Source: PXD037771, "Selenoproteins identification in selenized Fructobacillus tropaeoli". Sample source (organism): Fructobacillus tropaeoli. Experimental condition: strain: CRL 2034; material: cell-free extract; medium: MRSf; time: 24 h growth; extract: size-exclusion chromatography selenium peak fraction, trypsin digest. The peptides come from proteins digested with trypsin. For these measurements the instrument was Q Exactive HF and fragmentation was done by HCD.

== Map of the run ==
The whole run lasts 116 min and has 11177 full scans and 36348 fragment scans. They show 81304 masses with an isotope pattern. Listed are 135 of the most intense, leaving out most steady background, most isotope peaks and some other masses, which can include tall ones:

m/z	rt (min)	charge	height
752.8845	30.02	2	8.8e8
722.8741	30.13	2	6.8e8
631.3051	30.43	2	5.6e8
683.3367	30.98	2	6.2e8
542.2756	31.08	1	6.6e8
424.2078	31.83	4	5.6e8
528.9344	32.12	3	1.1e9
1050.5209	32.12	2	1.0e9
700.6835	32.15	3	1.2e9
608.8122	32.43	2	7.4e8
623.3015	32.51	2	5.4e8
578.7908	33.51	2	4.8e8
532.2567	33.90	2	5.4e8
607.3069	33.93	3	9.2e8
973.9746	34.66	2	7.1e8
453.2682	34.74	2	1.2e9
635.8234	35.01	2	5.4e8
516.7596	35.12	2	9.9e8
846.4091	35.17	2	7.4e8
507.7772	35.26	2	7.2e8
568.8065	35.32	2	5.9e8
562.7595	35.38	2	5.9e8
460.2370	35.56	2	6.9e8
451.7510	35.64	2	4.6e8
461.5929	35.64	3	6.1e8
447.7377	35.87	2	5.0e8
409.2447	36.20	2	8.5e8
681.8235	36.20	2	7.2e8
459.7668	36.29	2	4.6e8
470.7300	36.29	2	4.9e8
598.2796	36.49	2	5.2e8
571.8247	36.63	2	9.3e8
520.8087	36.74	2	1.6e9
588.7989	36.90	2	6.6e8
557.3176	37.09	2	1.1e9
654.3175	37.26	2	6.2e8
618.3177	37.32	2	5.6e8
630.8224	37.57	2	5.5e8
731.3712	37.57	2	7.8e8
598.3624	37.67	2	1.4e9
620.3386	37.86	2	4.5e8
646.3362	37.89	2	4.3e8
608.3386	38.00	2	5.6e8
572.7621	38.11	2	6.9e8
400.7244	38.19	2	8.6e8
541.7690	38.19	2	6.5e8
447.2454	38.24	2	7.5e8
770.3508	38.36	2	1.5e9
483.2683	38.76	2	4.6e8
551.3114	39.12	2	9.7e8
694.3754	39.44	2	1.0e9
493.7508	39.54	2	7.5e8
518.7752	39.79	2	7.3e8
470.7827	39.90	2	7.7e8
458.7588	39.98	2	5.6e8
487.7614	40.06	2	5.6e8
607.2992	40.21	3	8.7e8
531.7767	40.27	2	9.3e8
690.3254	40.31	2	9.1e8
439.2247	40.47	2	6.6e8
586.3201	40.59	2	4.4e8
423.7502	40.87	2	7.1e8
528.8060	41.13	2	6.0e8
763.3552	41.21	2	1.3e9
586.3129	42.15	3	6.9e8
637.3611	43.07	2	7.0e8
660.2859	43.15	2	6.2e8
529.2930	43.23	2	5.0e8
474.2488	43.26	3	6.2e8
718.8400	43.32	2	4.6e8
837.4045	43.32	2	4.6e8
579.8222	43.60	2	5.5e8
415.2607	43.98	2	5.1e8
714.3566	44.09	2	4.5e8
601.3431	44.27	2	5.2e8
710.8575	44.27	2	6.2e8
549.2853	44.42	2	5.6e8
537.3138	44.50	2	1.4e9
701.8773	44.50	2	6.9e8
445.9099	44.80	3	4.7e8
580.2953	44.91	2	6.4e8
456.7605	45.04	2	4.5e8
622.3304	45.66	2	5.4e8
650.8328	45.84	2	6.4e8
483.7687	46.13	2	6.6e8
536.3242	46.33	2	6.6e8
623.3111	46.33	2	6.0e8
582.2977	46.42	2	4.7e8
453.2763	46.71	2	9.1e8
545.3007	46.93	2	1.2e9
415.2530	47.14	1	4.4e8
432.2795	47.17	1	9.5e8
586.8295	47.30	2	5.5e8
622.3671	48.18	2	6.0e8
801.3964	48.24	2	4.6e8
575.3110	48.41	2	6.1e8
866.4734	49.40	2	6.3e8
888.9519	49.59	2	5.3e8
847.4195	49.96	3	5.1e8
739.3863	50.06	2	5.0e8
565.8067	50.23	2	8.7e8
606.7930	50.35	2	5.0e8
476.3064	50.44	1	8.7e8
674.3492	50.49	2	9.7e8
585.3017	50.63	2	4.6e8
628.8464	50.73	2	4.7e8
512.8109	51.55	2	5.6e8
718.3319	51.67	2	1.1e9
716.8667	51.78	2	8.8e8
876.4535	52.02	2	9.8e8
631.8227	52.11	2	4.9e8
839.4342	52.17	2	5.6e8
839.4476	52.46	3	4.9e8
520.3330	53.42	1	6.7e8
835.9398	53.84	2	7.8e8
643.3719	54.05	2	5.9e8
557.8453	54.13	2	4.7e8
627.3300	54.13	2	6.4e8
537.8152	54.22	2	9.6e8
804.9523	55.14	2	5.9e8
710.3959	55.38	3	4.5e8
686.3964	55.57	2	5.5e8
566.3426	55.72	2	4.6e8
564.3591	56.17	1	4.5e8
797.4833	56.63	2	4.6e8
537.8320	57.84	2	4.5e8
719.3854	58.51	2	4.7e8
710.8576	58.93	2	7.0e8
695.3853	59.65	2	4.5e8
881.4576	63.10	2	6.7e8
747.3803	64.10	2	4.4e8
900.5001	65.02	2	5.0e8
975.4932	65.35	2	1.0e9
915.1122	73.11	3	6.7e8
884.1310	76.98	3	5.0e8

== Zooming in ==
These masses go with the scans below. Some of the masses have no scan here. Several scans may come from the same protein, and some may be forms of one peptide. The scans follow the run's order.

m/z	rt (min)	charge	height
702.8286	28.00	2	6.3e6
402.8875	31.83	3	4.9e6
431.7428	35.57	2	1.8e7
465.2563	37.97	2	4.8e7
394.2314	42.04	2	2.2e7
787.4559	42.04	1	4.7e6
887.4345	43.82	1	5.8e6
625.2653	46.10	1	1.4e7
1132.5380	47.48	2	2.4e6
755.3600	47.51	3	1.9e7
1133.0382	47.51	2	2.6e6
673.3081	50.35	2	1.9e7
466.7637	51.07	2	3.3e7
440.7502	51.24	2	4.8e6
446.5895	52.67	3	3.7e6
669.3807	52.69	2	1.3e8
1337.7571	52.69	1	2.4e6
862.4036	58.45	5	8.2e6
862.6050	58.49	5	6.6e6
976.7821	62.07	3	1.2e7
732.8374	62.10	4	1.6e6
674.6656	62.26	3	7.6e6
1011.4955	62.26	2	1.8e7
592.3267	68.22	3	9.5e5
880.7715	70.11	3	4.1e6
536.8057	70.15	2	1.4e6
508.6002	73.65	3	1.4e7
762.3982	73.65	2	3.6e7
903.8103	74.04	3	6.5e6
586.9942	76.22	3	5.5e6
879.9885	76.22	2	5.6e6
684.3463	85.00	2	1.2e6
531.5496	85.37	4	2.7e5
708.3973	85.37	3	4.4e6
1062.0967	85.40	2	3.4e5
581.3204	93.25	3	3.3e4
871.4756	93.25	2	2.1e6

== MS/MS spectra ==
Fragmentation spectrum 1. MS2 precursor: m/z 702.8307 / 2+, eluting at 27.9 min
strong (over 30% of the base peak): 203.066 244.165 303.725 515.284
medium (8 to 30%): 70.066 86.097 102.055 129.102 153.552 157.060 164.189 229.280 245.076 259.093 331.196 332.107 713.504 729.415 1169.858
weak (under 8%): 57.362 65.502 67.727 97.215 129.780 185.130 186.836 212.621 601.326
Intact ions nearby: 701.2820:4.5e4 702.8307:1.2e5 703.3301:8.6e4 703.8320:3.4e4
Best hit: SDEESQTIPSSPK
Confidence: 99%
Protein: Peptidase T (pepT, A0ABN9YQ02)
Peak identities: 515.284 = y5, 203.066 = b2, 244.165 = y2, 332.107 = b3, 102.055 = imm(E), 245.076 = int. DE, 129.102 = y1-H2O, 70.066 = imm(P), 86.097 = imm(L/I), 259.093 = int. EE, 729.415 = y7, 331.196 = y3

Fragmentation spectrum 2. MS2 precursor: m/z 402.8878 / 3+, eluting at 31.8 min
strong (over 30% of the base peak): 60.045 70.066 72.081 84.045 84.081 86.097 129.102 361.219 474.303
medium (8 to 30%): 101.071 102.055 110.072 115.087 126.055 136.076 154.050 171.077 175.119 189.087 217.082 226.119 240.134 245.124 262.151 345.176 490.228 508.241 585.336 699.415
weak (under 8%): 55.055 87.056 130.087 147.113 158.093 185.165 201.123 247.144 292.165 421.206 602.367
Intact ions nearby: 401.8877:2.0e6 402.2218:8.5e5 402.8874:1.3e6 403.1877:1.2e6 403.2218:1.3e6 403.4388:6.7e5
Best hit: SEKYPQLVSR
Confidence: 99%
Protein: Peptidase T (pepT, A0ABN9YQ02)
Peak identities: 86.097 = imm(L/I), 70.066 = imm(P), 72.081 = imm(V), 361.219 = y3, 474.303 = y4, 60.045 = a1, 84.045 = imm(E-H2O), 84.081 = imm(K-NH3), 189.087 = a2, 175.119 = y1, 262.151 = y2, 508.241 = b4, 136.076 = imm(Y), 101.071 = imm(Q), 585.336 = y5-NH3, 245.124 = y2-NH3, 102.055 = imm(E), 699.415 = y6, 226.119 = int. PQ, 217.082 = b2, 490.228 = b4-H2O, 345.176 = b3, 158.093 = y1-NH3, 421.206 = int. EKY, 292.165 = int. KY, 602.367 = y5

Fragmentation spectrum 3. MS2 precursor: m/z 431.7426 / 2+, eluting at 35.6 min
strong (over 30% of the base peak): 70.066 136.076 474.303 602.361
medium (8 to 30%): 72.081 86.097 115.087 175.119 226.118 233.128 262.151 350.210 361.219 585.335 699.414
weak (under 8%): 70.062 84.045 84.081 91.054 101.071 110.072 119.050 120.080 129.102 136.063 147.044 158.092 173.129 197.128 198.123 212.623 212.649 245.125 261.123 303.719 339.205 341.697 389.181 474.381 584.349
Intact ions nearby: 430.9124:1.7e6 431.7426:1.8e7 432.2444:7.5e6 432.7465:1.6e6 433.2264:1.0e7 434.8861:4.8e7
Compared with scan 2, the neutral mass is about 344.17 Da lighter. Recurring here: that scan's y1, y2, y3, y4, y5 and y6.
Best hit: YPQLVSR
Confidence: 99%
Protein: Peptidase T (pepT, A0ABN9YQ02)
Peak identities: 70.066 = imm(P), 136.076 = imm(Y), 474.303 = y4, 602.361 = y5, 226.118 = int. PQ, 86.097 = imm(L/I), 361.219 = y3, 350.210 = y6++, 233.128 = a2, 699.414 = y6, 72.081 = imm(V), 585.335 = y5-NH3, 262.151 = y2, 175.119 = y1, 198.123 = int. PQ-CO, 101.071 = imm(Q), 261.123 = b2, 341.697 = y6-NH3++, 84.045 = imm(Q-NH3), 339.205 = int. PQL, 245.125 = y2-NH3, 584.349 = y5-H2O, 158.092 = y1-NH3, 389.181 = b3

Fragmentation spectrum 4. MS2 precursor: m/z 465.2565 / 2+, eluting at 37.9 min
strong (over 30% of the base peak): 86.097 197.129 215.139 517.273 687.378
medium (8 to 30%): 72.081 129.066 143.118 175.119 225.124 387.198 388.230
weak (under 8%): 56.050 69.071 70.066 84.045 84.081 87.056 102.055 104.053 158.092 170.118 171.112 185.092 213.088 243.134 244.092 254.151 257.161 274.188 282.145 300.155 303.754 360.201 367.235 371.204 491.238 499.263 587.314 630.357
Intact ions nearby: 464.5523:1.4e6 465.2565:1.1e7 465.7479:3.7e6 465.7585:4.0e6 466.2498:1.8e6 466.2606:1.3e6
Best hit: EIGLENVR
Confidence: 99%
Protein: Peptidase T (pepT, A0ABN9YQ02)
Peak identities: 86.097 = imm(L/I), 215.139 = a2, 517.273 = y4, 687.378 = y6, 143.118 = int. IG-CO, 175.119 = y1, 388.230 = y3, 72.081 = imm(V), 225.124 = b2-H2O, 102.055 = a1, 171.112 = int. IG, 84.045 = imm(E-H2O), 274.188 = y2, 499.263 = y4-H2O, 630.357 = y5, 243.134 = b2, 371.204 = y3-NH3, 282.145 = b3-H2O, 300.155 = b3, 87.056 = imm(N), 257.161 = y2-NH3, 158.092 = y1-NH3, 244.092 = int. EN

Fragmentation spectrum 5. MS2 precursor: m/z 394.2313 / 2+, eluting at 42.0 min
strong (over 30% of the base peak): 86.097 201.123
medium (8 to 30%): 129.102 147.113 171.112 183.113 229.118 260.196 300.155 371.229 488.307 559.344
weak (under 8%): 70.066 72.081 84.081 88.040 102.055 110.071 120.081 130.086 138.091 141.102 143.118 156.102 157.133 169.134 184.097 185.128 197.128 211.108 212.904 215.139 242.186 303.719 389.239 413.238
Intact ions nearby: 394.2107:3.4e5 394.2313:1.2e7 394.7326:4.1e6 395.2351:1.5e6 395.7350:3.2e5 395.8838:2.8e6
Best hit: DLAVELK
Confidence: 95%
Also possible: DLAIDIK - 5%
Another sequence also explains some of the peaks.
Protein: Peptidase T (pepT, A0ABN9YQ02)
Peak identities (best match): 201.123 = a2, 86.097 = imm(L/I), 559.344 = y5, 260.196 = y2, 300.155 = b3, 229.118 = b2, 171.112 = int. AV, 147.113 = y1, 371.229 = y3-H2O, 129.102 = y1-H2O, 488.307 = y4, 143.118 = int. AV-CO, 389.239 = y3, 72.081 = imm(V), 84.081 = imm(K-NH3), 130.086 = y1-NH3, 88.040 = a1, 242.186 = y2-H2O, 413.238 = int. LAVE, 157.133 = int. LA-CO, 211.108 = b2-H2O, 102.055 = imm(E), 185.128 = int. LA

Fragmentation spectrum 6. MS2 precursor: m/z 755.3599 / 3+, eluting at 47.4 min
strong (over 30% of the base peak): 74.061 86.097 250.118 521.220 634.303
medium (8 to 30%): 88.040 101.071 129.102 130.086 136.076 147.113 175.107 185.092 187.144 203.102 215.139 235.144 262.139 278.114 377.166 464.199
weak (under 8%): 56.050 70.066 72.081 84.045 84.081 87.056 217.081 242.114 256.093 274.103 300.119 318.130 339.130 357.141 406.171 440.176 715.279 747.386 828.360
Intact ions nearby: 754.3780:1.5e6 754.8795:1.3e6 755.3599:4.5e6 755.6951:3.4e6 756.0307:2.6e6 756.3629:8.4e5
Best hit: NYQGHDLITTDGTTLLGSDDK
Confidence: 99%
Protein: Peptidase T (pepT, A0ABN9YQ02)
Peak identities: 86.097 = imm(L/I), 521.220 = y5, 74.061 = y1++, 634.303 = y6, 250.118 = a2, 136.076 = imm(Y), 262.139 = y2, 185.092 = int. TT-H2O, 147.113 = y1, 88.040 = imm(D), 464.199 = y4, 129.102 = y1-H2O, 215.139 = int. IT, 187.144 = int. IT-CO, 101.071 = imm(Q), 278.114 = b2, 203.102 = int. TT, 130.086 = y1-NH3, 175.107 = int. TT-CO, 377.166 = y3, 747.386 = y7, 84.081 = imm(K-NH3), 217.081 = int. TD, 274.103 = int. TDG, 300.119 = int. TTD-H2O, 87.056 = a1, 828.360 = b7, 318.130 = int. TTD, 84.045 = imm(Q-NH3), 406.171 = b3, 715.279 = b6, 256.093 = int. TDG-H2O

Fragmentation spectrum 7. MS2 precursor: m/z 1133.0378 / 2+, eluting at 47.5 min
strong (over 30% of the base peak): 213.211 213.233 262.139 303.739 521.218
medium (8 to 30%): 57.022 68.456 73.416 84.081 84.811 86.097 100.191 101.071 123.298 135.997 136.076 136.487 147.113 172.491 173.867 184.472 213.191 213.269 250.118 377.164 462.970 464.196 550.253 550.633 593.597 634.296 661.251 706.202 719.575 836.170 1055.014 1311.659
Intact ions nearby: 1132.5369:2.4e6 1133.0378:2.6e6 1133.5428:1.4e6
Best hit: NYQGHDLITTDGTTLLGSDDK as its M+1 isotope
Confidence: 90%
Protein: Peptidase T (pepT, A0ABN9YQ02)
Peak identities: 521.218 = y5, 262.139 = y2, 250.118 = a2, 101.071 = imm(Q), 464.196 = y4, 634.296 = y6, 147.113 = y1, 377.164 = y3, 136.076 = imm(Y), 86.097 = imm(L/I), 84.081 = imm(K-NH3)

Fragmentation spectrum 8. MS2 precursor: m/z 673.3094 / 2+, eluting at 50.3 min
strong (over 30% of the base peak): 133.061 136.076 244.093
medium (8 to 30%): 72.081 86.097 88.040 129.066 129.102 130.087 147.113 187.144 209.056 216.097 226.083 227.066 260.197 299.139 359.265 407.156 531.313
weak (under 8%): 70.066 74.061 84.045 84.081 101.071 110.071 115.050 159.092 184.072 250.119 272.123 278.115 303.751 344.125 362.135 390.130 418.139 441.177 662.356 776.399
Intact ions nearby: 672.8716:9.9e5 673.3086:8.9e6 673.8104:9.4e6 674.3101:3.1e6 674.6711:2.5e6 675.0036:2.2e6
Best hit: DQYYNMGDVLK
Confidence: 99%
Protein: Peptidase T (pepT, A0ABN9YQ02)
Peak identities: 244.093 = b2, 136.076 = imm(Y), 88.040 = a1, 227.066 = b2-NH3, 86.097 = imm(L/I), 147.113 = y1, 226.083 = b2-H2O, 407.156 = b3, 260.197 = y2, 129.102 = y1-H2O, 531.313 = y5, 359.265 = y3, 216.097 = a2, 72.081 = imm(V), 130.087 = y1-NH3, 84.081 = imm(K-NH3), 418.139 = int. NMGD, 84.045 = imm(Q-NH3), 776.399 = y7, 662.356 = y6, 101.071 = imm(Q), 441.177 = int. YYN, 278.115 = int. YN, 272.123 = int. GDV, 250.119 = int. YN-CO, 390.130 = b3-NH3

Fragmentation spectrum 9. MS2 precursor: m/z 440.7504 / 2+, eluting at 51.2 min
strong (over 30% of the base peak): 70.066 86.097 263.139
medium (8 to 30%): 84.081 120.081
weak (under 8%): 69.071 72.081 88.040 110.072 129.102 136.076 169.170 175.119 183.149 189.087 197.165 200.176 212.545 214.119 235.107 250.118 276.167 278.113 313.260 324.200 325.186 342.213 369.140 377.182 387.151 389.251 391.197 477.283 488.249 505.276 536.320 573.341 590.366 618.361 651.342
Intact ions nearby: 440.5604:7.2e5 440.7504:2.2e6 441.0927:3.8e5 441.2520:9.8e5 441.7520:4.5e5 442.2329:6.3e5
Best hit: YVKVDTR
Confidence: 90%
Protein: Peptidase T (pepT, A0ABN9YQ02)
Peak identities: 263.139 = b2, 84.081 = imm(K-NH3), 391.197 = y3, 618.361 = y5, 276.167 = y2, 136.076 = imm(Y), 72.081 = imm(V), 175.119 = y1, 88.040 = imm(D)

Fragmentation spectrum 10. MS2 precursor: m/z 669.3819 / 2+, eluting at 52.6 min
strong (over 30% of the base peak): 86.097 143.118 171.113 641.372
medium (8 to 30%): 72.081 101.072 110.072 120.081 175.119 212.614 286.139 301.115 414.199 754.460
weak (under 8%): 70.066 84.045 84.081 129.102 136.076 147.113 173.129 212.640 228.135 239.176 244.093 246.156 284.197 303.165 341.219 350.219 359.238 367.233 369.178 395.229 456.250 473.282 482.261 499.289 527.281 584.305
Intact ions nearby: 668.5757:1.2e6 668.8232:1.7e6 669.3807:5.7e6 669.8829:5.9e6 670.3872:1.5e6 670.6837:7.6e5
Best hit: GILGDQLPANLAR
Confidence: 99%
Protein: ATP synthase subunit a (atpB, A0A3F3H0W0)
Peak identities: 86.097 = imm(L/I), 641.372 = y6, 143.118 = a2, 171.113 = b2, 414.199 = int. LGDQ, 286.139 = int. LGD, 175.119 = y1, 301.115 = int. GDQ, 754.460 = y7, 101.072 = imm(Q), 284.197 = b3, 70.066 = imm(P), 244.093 = int. DQ, 246.156 = y2, 228.135 = int. NL, 584.305 = b6, 456.250 = b5, 359.238 = y3, 84.045 = imm(Q-NH3), 341.219 = b4, 473.282 = y4

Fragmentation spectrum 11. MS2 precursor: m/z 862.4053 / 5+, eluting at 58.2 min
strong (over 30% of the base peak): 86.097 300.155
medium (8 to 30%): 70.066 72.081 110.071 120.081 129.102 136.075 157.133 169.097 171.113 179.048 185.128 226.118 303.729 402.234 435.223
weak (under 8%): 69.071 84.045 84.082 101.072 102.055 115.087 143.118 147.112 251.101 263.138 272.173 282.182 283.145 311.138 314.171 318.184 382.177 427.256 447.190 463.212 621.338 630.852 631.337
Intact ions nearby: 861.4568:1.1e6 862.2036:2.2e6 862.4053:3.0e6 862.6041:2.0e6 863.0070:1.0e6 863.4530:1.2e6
Best hit: not identified

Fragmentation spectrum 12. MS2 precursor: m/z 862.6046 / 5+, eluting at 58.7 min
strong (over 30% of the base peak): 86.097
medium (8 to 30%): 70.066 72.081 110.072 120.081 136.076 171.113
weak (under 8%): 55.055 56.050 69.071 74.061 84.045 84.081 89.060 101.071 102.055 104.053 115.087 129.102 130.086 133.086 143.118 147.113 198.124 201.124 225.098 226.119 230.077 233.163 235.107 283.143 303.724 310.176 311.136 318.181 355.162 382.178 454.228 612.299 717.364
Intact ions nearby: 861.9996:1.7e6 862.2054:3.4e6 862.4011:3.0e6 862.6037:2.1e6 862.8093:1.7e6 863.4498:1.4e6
Best hit: IGFISHVDTADFESEHVNPQEVDNYDGHSVLELGTSGYK as its M+3 isotope
Confidence: 55%
Protein: Peptidase T (pepT, A0ABN9YQ02), if the peptide is right
Peak identities: 86.097 = imm(L/I), 120.081 = imm(F), 72.081 = imm(V), 70.066 = imm(P), 110.072 = imm(H), 171.113 = b2, 136.076 = imm(Y), 226.119 = int. PQ, 102.055 = imm(E), 84.045 = imm(E-H2O), 355.162 = int. PQE, 129.102 = y1-H2O, 147.113 = y1, 612.299 = y6, 143.118 = a2, 84.081 = imm(K-NH3), 318.181 = b3, 130.086 = y1-NH3, 454.228 = y4, 225.098 = int. SH, 101.071 = imm(Q), 310.176 = y2, 201.124 = int. IS, 230.077 = int. DN, 198.124 = int. PQ-CO, 74.061 = y1++

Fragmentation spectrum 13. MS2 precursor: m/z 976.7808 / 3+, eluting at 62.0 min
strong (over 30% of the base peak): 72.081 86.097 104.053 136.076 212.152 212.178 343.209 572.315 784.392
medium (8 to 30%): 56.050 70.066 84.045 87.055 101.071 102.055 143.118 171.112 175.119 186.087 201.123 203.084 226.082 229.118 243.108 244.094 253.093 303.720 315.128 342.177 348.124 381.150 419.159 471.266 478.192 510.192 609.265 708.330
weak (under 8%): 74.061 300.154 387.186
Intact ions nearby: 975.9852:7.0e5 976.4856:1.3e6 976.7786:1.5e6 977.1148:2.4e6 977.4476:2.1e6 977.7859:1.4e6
Best hit: DHQEVVEYANEAMTDLGIEPDTQPAR
Confidence: 90%
Protein: Peptidase T (pepT, A0ABN9YQ02)
Peak identities: 86.097 = imm(L/I), 343.209 = y3, 72.081 = imm(V), 136.076 = imm(Y), 784.392 = y7, 104.053 = imm(M), 572.315 = y5, 609.265 = b5, 244.094 = int. NE, 101.071 = imm(Q), 175.119 = y1, 253.093 = b2, 315.128 = int. ANE, 510.192 = b4, 70.066 = imm(P), 102.055 = imm(E), 708.330 = b6, 229.118 = int. EV, 143.118 = int. LG-CO, 203.084 = int. AM, 87.055 = imm(N), 419.159 = int. AMTD, 471.266 = y4, 186.087 = int. AN, 171.112 = int. LG, 226.082 = int. NE-H2O, 381.150 = b3, 201.123 = int. EV-CO, 478.192 = int. EYAN, 84.045 = imm(E-H2O), 348.124 = int. MTD, 387.186 = int. TDLG, 300.154 = int. GIE, 74.061 = imm(T)

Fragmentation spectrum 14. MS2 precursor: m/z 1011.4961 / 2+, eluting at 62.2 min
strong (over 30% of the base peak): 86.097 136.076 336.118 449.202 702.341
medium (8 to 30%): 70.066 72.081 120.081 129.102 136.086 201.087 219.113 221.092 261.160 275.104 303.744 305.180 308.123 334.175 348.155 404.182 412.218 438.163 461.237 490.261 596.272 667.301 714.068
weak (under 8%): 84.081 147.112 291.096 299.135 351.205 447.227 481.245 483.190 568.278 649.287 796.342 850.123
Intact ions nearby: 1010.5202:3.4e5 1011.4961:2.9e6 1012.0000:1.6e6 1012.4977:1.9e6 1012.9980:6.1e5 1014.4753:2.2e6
Best hit: DGYLFAELPSNLPDGQGTK
Confidence: 99%
Protein: Peptidase T (pepT, A0ABN9YQ02)
Peak identities: 136.076 = imm(Y), 336.118 = b3, 86.097 = imm(L/I), 449.202 = b4, 702.341 = y7, 490.261 = y5, 120.081 = imm(F), 348.155 = int. FAE, 70.066 = imm(P), 334.175 = int. GYL, 219.113 = int. FA, 261.160 = int. LF, 305.180 = y3, 596.272 = b5, 201.087 = int. AE, 412.218 = int. LPSN, 667.301 = b6, 221.092 = int. GY, 129.102 = y1-H2O, 461.237 = int. LFAE, 308.123 = a3, 299.135 = int. PSN, 84.081 = imm(K-NH3), 568.278 = a5, 481.245 = int. GYLF, 796.342 = b7, 147.112 = y1

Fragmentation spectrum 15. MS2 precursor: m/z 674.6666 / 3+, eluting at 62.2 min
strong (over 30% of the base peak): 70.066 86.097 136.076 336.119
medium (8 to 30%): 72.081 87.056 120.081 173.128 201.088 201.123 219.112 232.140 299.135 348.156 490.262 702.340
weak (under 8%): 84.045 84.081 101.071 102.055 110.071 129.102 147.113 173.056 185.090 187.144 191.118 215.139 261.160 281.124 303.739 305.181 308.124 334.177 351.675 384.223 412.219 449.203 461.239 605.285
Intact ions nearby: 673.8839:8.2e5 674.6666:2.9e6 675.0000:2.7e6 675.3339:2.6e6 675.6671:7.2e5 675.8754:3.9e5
The same neutral mass as scan 14, in a different charge state and at about the same time. Recurring here: scan 14's b3, b4, y1, y3, y5 and y7.
Best hit: DGYLFAELPSNLPDGQGTK
Confidence: 90%
Protein: Peptidase T (pepT, A0ABN9YQ02)
Peak identities: 86.097 = imm(L/I), 136.076 = imm(Y), 70.066 = imm(P), 336.119 = b3, 702.340 = y7, 348.156 = int. FAE, 120.081 = imm(F), 490.262 = y5, 299.135 = int. PSN, 219.112 = int. FA, 201.088 = int. AE, 87.056 = imm(N), 412.219 = int. LPSN, 281.124 = int. PSN-H2O, 129.102 = y1-H2O, 449.203 = b4, 147.113 = y1, 605.285 = y6, 461.239 = int. LFAE, 191.118 = int. FA-CO, 185.090 = int. PS, 84.081 = imm(K-NH3), 102.055 = imm(E), 261.160 = int. LF, 351.675 = y7++, 101.071 = imm(Q), 305.181 = y3, 84.045 = imm(E-H2O), 173.056 = b2, 334.177 = int. GYL, 308.124 = a3

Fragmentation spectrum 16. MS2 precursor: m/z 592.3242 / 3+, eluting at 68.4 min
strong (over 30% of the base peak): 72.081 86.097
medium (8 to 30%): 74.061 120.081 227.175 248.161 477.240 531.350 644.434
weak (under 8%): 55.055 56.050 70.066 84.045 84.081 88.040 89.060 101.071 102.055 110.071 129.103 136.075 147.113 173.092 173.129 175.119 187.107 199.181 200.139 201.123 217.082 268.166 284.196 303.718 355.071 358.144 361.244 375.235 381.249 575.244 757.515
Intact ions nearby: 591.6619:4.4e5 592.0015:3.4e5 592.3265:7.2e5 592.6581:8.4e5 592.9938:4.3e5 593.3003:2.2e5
Best hit: QVM[Oxidation]EQATDVLLGILTK
Confidence: 90%
Protein: Peptidase T (pepT, A0ABN9YQ02)
Peak identities: 86.097 = imm(L/I), 72.081 = imm(V), 531.350 = y5, 74.061 = y1++, 644.434 = y6, 248.161 = y2, 227.175 = int. LL, 84.045 = imm(E-H2O), 361.244 = y3, 147.113 = y1, 284.196 = int. LLG, 129.103 = y1-H2O, 102.055 = imm(E), 199.181 = int. LL-CO, 84.081 = imm(K-NH3), 217.082 = int. TD, 358.144 = b3-NH3, 200.139 = a2, 101.071 = a1, 757.515 = y7, 88.040 = imm(D), 173.092 = int. AT

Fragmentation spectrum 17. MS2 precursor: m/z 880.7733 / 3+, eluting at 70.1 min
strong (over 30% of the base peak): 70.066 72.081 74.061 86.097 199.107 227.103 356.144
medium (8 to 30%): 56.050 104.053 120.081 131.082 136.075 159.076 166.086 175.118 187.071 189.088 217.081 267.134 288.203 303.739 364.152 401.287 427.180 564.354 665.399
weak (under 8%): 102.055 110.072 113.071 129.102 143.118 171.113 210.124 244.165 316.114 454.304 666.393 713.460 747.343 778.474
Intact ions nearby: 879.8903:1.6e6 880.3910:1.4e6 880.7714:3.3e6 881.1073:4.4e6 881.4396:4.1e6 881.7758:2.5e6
Best hit: EGFYHLIDMAGTPEEATLTYIIR
Confidence: 90%
Protein: Peptidase T (pepT, A0ABN9YQ02)
Peak identities: 70.066 = imm(P), 86.097 = imm(L/I), 227.103 = int. PE, 74.061 = imm(T), 356.144 = int. PEE, 199.107 = int. TP, 104.053 = imm(M), 665.399 = y5, 175.118 = y1, 136.075 = imm(Y), 427.180 = int. PEEA, 120.081 = imm(F), 564.354 = y4, 187.071 = b2, 288.203 = y2, 159.076 = a2, 401.287 = y3, 778.474 = y6, 102.055 = a1, 110.072 = imm(H), 171.113 = int. TP-CO, 747.343 = b6

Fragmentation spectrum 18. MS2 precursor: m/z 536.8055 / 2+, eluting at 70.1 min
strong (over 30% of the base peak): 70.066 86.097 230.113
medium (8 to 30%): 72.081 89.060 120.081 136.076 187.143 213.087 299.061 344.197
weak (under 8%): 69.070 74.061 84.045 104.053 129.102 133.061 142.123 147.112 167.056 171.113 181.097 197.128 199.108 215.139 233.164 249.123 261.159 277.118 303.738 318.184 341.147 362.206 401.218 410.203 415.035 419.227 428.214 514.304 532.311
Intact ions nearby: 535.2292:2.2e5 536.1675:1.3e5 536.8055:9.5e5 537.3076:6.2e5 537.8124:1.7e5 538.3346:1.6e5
Best hit: ITFLGLPTPN
Confidence: 98%
Protein: Peptidase T (pepT, A0ABN9YQ02)
Peak identities: 230.113 = y2, 86.097 = imm(L/I), 70.066 = imm(P), 120.081 = imm(F), 213.087 = y2-NH3, 344.197 = b3-H2O, 187.143 = a2, 410.203 = y4-H2O, 215.139 = b2, 197.128 = b2-H2O, 133.061 = y1, 318.184 = int. FLG, 199.108 = int. PT, 514.304 = b5-H2O, 428.214 = y4, 532.311 = b5, 419.227 = int. TFLG, 171.113 = int. LG, 233.164 = int. FL-CO, 362.206 = b3, 181.097 = int. PT-H2O, 261.159 = int. FL, 74.061 = imm(T), 249.123 = int. TF

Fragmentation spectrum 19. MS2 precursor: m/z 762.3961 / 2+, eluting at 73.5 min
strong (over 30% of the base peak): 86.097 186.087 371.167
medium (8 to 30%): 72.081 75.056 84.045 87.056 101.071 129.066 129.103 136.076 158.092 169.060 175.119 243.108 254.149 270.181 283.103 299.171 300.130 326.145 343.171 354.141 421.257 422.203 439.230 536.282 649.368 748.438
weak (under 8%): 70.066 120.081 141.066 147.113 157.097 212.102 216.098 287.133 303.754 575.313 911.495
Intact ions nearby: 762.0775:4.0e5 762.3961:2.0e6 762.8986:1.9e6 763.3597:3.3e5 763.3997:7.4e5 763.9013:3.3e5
Best hit: GQNAIEYVLDFVR
Confidence: 99%
Protein: ATP synthase subunit a (atpB, A0A3F3H0W0)
Peak identities: 86.097 = imm(L/I), 186.087 = b2, 371.167 = b4, 300.130 = b3, 421.257 = y3, 169.060 = b2-NH3, 175.119 = y1, 72.081 = imm(V), 354.141 = b4-NH3, 299.171 = int. NAI, 283.103 = b3-NH3, 649.368 = y5, 343.171 = a4, 101.071 = imm(Q), 536.282 = y4, 158.092 = a2, 87.056 = imm(N), 136.076 = imm(Y), 748.438 = y6, 243.108 = int. QN, 84.045 = imm(E-H2O), 120.081 = imm(F), 911.495 = y7

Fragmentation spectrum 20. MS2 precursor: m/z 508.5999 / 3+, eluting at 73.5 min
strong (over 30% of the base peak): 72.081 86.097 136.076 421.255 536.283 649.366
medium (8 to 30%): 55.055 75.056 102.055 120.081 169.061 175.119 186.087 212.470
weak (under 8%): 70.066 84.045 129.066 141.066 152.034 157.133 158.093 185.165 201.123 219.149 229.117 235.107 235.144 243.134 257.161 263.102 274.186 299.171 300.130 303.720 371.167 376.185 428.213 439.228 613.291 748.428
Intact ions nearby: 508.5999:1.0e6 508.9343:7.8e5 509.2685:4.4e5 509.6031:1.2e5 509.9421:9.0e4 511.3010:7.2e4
Same neutral mass as scan 19, in a different charge state and at about the same time. Recurring here: that scan's b2, b3, b4, y1, y3, y4, y5 and y6.
Best hit: GQNAIEYVLDFVR
Confidence: 99%
Protein: ATP synthase subunit a (atpB, A0A3F3H0W0)
Peak identities: 72.081 = imm(V), 86.097 = imm(L/I), 136.076 = imm(Y), 649.366 = y5, 421.255 = y3, 536.283 = y4, 186.087 = b2, 175.119 = y1, 120.081 = imm(F), 102.055 = imm(E), 169.061 = b2-NH3, 158.093 = a2, 371.167 = b4, 299.171 = int. NAI, 84.045 = imm(E-H2O), 257.161 = y2-NH3, 274.186 = y2, 243.134 = int. IE, 229.117 = int. LD, 428.213 = int. NAIE, 263.102 = int. DF, 613.291 = b6, 300.130 = b3, 748.428 = y6, 201.123 = int. LD-CO, 376.185 = int. LDF, 235.107 = int. DF-CO

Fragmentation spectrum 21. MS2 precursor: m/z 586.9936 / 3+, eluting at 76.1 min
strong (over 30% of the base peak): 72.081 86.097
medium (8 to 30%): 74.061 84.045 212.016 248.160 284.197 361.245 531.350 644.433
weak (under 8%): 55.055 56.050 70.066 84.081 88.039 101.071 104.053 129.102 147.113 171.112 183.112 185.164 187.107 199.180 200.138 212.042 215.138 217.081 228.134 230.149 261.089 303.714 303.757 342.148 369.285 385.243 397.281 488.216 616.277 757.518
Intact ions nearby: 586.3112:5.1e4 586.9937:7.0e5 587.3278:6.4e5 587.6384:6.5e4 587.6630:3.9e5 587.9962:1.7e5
Compared with scan 16, the neutral mass is about 15.99 Da lighter. Shared peaks include scan 16's y1, y1++, y2, y3, y5, y6 and y7.
Best hit: QVMEQATDVLLGILTK
Confidence: 99%
Protein: Peptidase T (pepT, A0ABN9YQ02)
Peak identities: 86.097 = imm(L/I), 72.081 = imm(V), 531.350 = y5, 248.160 = y2, 644.433 = y6, 74.061 = y1++, 361.245 = y3, 84.045 = imm(E-H2O), 284.197 = int. LLG, 147.113 = y1, 104.053 = imm(M), 84.081 = imm(K-NH3), 228.134 = b2, 101.071 = a1, 129.102 = y1-H2O, 261.089 = int. ME, 757.518 = y7, 488.216 = b4, 171.112 = int. LG, 200.138 = a2, 215.138 = int. LT, 217.081 = int. TD, 397.281 = int. LLGI, 88.039 = imm(D), 230.149 = y2-H2O, 385.243 = int. GILT, 616.277 = b5, 342.148 = b3-NH3

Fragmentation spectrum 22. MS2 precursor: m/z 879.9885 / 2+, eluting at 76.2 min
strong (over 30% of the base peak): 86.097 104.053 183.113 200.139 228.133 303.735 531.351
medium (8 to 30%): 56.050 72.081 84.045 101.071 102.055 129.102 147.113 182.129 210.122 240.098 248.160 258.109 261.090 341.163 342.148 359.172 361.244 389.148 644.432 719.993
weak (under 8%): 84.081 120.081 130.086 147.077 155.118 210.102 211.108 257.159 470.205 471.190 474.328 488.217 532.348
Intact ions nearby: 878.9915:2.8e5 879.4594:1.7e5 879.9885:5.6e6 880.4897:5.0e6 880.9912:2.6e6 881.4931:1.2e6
The same neutral mass as scan 21, at another charge and at about the same time. Recurring here: scan 21's b2, b4, y1, y2, y3, y5 and y6.
Best hit: QVMEQATDVLLGILTK
Confidence: 99%
Protein: Peptidase T (pepT, A0ABN9YQ02)
Peak identities: 200.139 = a2, 86.097 = imm(L/I), 228.133 = b2, 104.053 = imm(M), 531.351 = y5, 261.090 = int. ME, 361.244 = y3, 210.122 = b2-H2O, 248.160 = y2, 342.148 = b3-NH3, 101.071 = a1, 359.172 = b3, 72.081 = imm(V), 389.148 = int. MEQ, 147.113 = y1, 84.045 = imm(E-H2O), 341.163 = b3-H2O, 258.109 = int. EQ, 644.432 = y6, 102.055 = imm(E), 240.098 = int. EQ-H2O, 129.102 = y1-H2O, 211.108 = b2-NH3, 470.205 = b4-H2O, 471.190 = b4-NH3, 84.081 = imm(K-NH3), 474.328 = y4, 488.217 = b4, 130.086 = y1-NH3

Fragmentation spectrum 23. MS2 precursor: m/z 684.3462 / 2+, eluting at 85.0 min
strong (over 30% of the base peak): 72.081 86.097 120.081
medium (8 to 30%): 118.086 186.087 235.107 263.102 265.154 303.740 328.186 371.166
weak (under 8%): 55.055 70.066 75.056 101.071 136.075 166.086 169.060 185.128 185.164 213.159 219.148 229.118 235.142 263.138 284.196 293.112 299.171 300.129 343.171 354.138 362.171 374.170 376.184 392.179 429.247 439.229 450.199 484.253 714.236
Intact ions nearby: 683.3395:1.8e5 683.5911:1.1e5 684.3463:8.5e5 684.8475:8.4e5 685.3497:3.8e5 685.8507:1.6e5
Against scan 19, the neutral mass is about 156.10 Da lighter. The peaks in common include scan 19's b2, b3 and b4. Shifted by that mass: that scan's y3 to 265.154 (y2 here).
Best hit: GQNAIEYVLDFV
Confidence: 99%
Protein: ATP synthase subunit a (atpB, A0A3F3H0W0)
Peak identities: 120.081 = imm(F), 72.081 = imm(V), 86.097 = imm(L/I), 265.154 = y2, 235.107 = int. DF-CO, 186.087 = b2, 263.102 = int. DF, 371.166 = b4, 118.086 = y1, 328.186 = int. VLD, 229.118 = int. LD, 136.075 = imm(Y), 299.171 = int. NAI, 169.060 = b2-NH3, 300.129 = b3, 263.138 = int. YV, 392.179 = int. EYV, 185.128 = int. AI, 293.112 = int. EY, 354.138 = b4-NH3, 213.159 = int. VL, 185.164 = int. VL-CO, 376.184 = int. LDF, 101.071 = imm(Q), 484.253 = b5, 362.171 = y3-H2O, 343.171 = a4, 374.170 = int. EYV-H2O, 235.142 = int. YV-CO

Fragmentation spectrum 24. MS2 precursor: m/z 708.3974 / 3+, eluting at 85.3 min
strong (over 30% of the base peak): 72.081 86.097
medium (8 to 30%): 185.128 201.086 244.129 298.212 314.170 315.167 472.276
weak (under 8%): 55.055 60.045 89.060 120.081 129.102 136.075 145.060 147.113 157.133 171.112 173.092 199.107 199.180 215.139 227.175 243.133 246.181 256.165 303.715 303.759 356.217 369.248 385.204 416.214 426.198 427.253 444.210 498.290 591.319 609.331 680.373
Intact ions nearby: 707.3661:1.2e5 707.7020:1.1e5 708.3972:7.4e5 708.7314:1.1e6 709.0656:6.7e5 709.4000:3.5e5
Best hit: SGVAEIIALAEYLLAHPEVK
Confidence: 90%
Protein: Peptidase T (pepT, A0ABN9YQ02)
Peak identities: 72.081 = imm(V), 86.097 = imm(L/I), 244.129 = b3, 472.276 = y4, 201.086 = int. AE, 314.170 = int. AEI, 185.128 = int. IA, 315.167 = b4, 298.212 = int. IIA, 246.181 = y2, 444.210 = b5, 136.075 = imm(Y), 157.133 = int. IA-CO, 129.102 = y1-H2O, 427.253 = int. AEII, 199.180 = int. II-CO, 147.113 = y1, 227.175 = int. II, 145.060 = b2, 243.133 = int. EI, 60.045 = a1, 171.112 = int. VA, 609.331 = y5, 416.214 = a5, 215.139 = int. EI-CO, 680.373 = y6, 173.092 = int. AE-CO, 426.198 = b5-H2O, 256.165 = int. ALA, 369.248 = int. IALA, 591.319 = y5-H2O, 356.217 = int. EII

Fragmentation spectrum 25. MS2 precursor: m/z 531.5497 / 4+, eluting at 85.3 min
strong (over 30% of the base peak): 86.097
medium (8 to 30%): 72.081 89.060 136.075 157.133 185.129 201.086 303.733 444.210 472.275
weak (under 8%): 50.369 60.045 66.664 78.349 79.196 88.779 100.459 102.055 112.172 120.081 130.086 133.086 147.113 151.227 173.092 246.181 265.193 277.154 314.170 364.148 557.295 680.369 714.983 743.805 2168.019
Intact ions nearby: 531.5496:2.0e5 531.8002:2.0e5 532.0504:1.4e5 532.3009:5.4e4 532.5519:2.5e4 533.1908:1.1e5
Same neutral mass as scan 24, in a different charge state and at about the same time. Recurring here: that scan's b5, y1, y2, y4 and y6.
Best hit: SGVAEIIALAEYLLAHPEVK
Confidence: 90%
Protein: Peptidase T (pepT, A0ABN9YQ02)
Peak identities: 86.097 = imm(L/I), 72.081 = imm(V), 157.133 = int. IA-CO, 472.275 = y4, 185.129 = int. IA, 136.075 = imm(Y), 444.210 = b5, 201.086 = int. AE, 680.369 = y6, 364.148 = int. AEY, 314.170 = int. AEI, 147.113 = y1, 557.295 = b6, 246.181 = y2, 173.092 = int. AE-CO, 102.055 = imm(E), 60.045 = a1, 277.154 = int. YL, 130.086 = y1-NH3

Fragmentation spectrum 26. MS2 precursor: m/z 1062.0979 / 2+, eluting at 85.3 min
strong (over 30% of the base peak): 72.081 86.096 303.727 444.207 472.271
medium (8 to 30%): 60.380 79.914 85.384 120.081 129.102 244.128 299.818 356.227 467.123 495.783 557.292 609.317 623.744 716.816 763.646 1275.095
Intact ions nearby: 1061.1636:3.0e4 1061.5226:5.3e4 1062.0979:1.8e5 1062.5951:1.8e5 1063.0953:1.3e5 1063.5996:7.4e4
The same neutral mass as scan 24, at another charge and at about the same time. The peaks in common include scan 24's b3, b5 and y4.
Best hit: SGVAEIIALAEYLLAHPEVK
Confidence: 60%
Protein: Peptidase T (pepT, A0ABN9YQ02), if the peptide is right
Peak identities: 86.096 = imm(L/I), 444.207 = b5, 472.271 = y4, 72.081 = imm(V), 557.292 = b6, 129.102 = y1-H2O, 244.128 = b3

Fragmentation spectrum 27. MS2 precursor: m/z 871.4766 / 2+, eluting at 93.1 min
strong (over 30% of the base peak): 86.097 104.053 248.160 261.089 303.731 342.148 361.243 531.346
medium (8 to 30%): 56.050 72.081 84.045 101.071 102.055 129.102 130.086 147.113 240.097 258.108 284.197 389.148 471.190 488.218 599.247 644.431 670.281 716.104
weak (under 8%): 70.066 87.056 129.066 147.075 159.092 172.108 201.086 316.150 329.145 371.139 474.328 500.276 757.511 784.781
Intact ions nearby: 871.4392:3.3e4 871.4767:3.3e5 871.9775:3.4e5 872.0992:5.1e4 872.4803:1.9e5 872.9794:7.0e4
Relative to scan 21, this peptide measures about 17.02 Da lighter. Shared peaks include that scan's y1, y2, y3, y5, y6 and y7. Moved by the same mass: scan 21's b4 to 471.190, b5 to 599.247.
Best hit: [Gln->pyro-Glu]-QVMEQATDVLLGILTK
Confidence: 99%
Protein: Peptidase T (pepT, A0ABN9YQ02)
Peak identities: 104.053 = imm(M), 261.089 = int. ME, 86.097 = imm(L/I), 361.243 = y3, 531.346 = y5, 342.148 = b3, 248.160 = y2, 147.113 = y1, 240.097 = int. EQ-H2O, 389.148 = int. MEQ, 258.108 = int. EQ, 471.190 = b4, 102.055 = imm(E), 101.071 = imm(Q), 644.431 = y6, 72.081 = imm(V), 670.281 = b6, 84.045 = a1, 129.102 = y1-H2O, 599.247 = b5, 284.197 = int. LLG, 130.086 = y1-NH3, 488.218 = int. VMEQ, 371.139 = int. MEQ-H2O, 474.328 = y4, 329.145 = int. EQA, 316.150 = int. TDV, 757.511 = y7

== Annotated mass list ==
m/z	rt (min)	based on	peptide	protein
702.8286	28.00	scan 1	SDEESQTIPSSPK	pepT
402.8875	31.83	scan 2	SEKYPQLVSR	pepT
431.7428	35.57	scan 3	YPQLVSR	pepT
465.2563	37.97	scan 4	EIGLENVR	pepT
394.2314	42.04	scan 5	DLAVELK	pepT
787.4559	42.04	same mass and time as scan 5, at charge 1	DLAVELK	pepT
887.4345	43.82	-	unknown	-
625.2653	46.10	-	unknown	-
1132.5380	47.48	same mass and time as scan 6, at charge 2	NYQGHDLITTDGTTLLGSDDK	pepT
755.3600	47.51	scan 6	NYQGHDLITTDGTTLLGSDDK	pepT
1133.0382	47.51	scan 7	NYQGHDLITTDGTTLLGSDDK as its M+1 isotope	pepT
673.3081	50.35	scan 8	DQYYNMGDVLK	pepT
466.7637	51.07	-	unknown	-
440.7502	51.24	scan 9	YVKVDTR	pepT
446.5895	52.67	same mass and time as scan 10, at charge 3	GILGDQLPANLAR	atpB
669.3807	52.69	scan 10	GILGDQLPANLAR	atpB
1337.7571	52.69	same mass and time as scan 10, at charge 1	GILGDQLPANLAR	atpB
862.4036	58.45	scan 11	unknown	-
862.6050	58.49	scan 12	IGFISHVDTADFESEHVNPQEVDNYDGHSVLELGTSGYK as its M+3 isotope (uncertain)	pepT, if the peptide is right
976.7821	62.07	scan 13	DHQEVVEYANEAMTDLGIEPDTQPAR	pepT
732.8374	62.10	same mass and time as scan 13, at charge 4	DHQEVVEYANEAMTDLGIEPDTQPAR	pepT
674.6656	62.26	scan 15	DGYLFAELPSNLPDGQGTK	pepT
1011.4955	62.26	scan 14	DGYLFAELPSNLPDGQGTK	pepT
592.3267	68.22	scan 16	QVM[Oxidation]EQATDVLLGILTK	pepT
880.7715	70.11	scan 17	EGFYHLIDMAGTPEEATLTYIIR	pepT
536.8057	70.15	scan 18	ITFLGLPTPN	pepT
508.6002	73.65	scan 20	GQNAIEYVLDFVR	atpB
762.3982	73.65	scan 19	GQNAIEYVLDFVR	atpB
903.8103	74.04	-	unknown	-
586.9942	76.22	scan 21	QVMEQATDVLLGILTK	pepT
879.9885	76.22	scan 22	QVMEQATDVLLGILTK	pepT
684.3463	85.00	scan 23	GQNAIEYVLDFV	atpB
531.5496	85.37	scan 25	SGVAEIIALAEYLLAHPEVK	pepT
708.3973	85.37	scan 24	SGVAEIIALAEYLLAHPEVK	pepT
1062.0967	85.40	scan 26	SGVAEIIALAEYLLAHPEVK (uncertain)	pepT, if the peptide is right
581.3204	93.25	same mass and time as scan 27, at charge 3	[Gln->pyro-Glu]-QVMEQATDVLLGILTK	pepT
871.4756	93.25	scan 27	[Gln->pyro-Glu]-QVMEQATDVLLGILTK	pepT

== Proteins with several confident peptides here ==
- Scans 1, 2, 3, 4, 5, 6, 7, 8, 9, 13, 14, 15, 16, 17, 18, 21, 22, 24, 25 and 27: 14 peptides of Peptidase T (pepT, A0ABN9YQ02). These scans cover residues 2-11, 15-34, 41-55, 59-77, 127-167, 264-286, 322-358, 366-375 and 393-408 of its 413 residues. Scans 12 and 26 may belong here too.
- Scans 10, 19, 20 and 23: 3 peptides of ATP synthase subunit a (atpB, A0A3F3H0W0). These scans cover residues 48-73 of its 240 residues.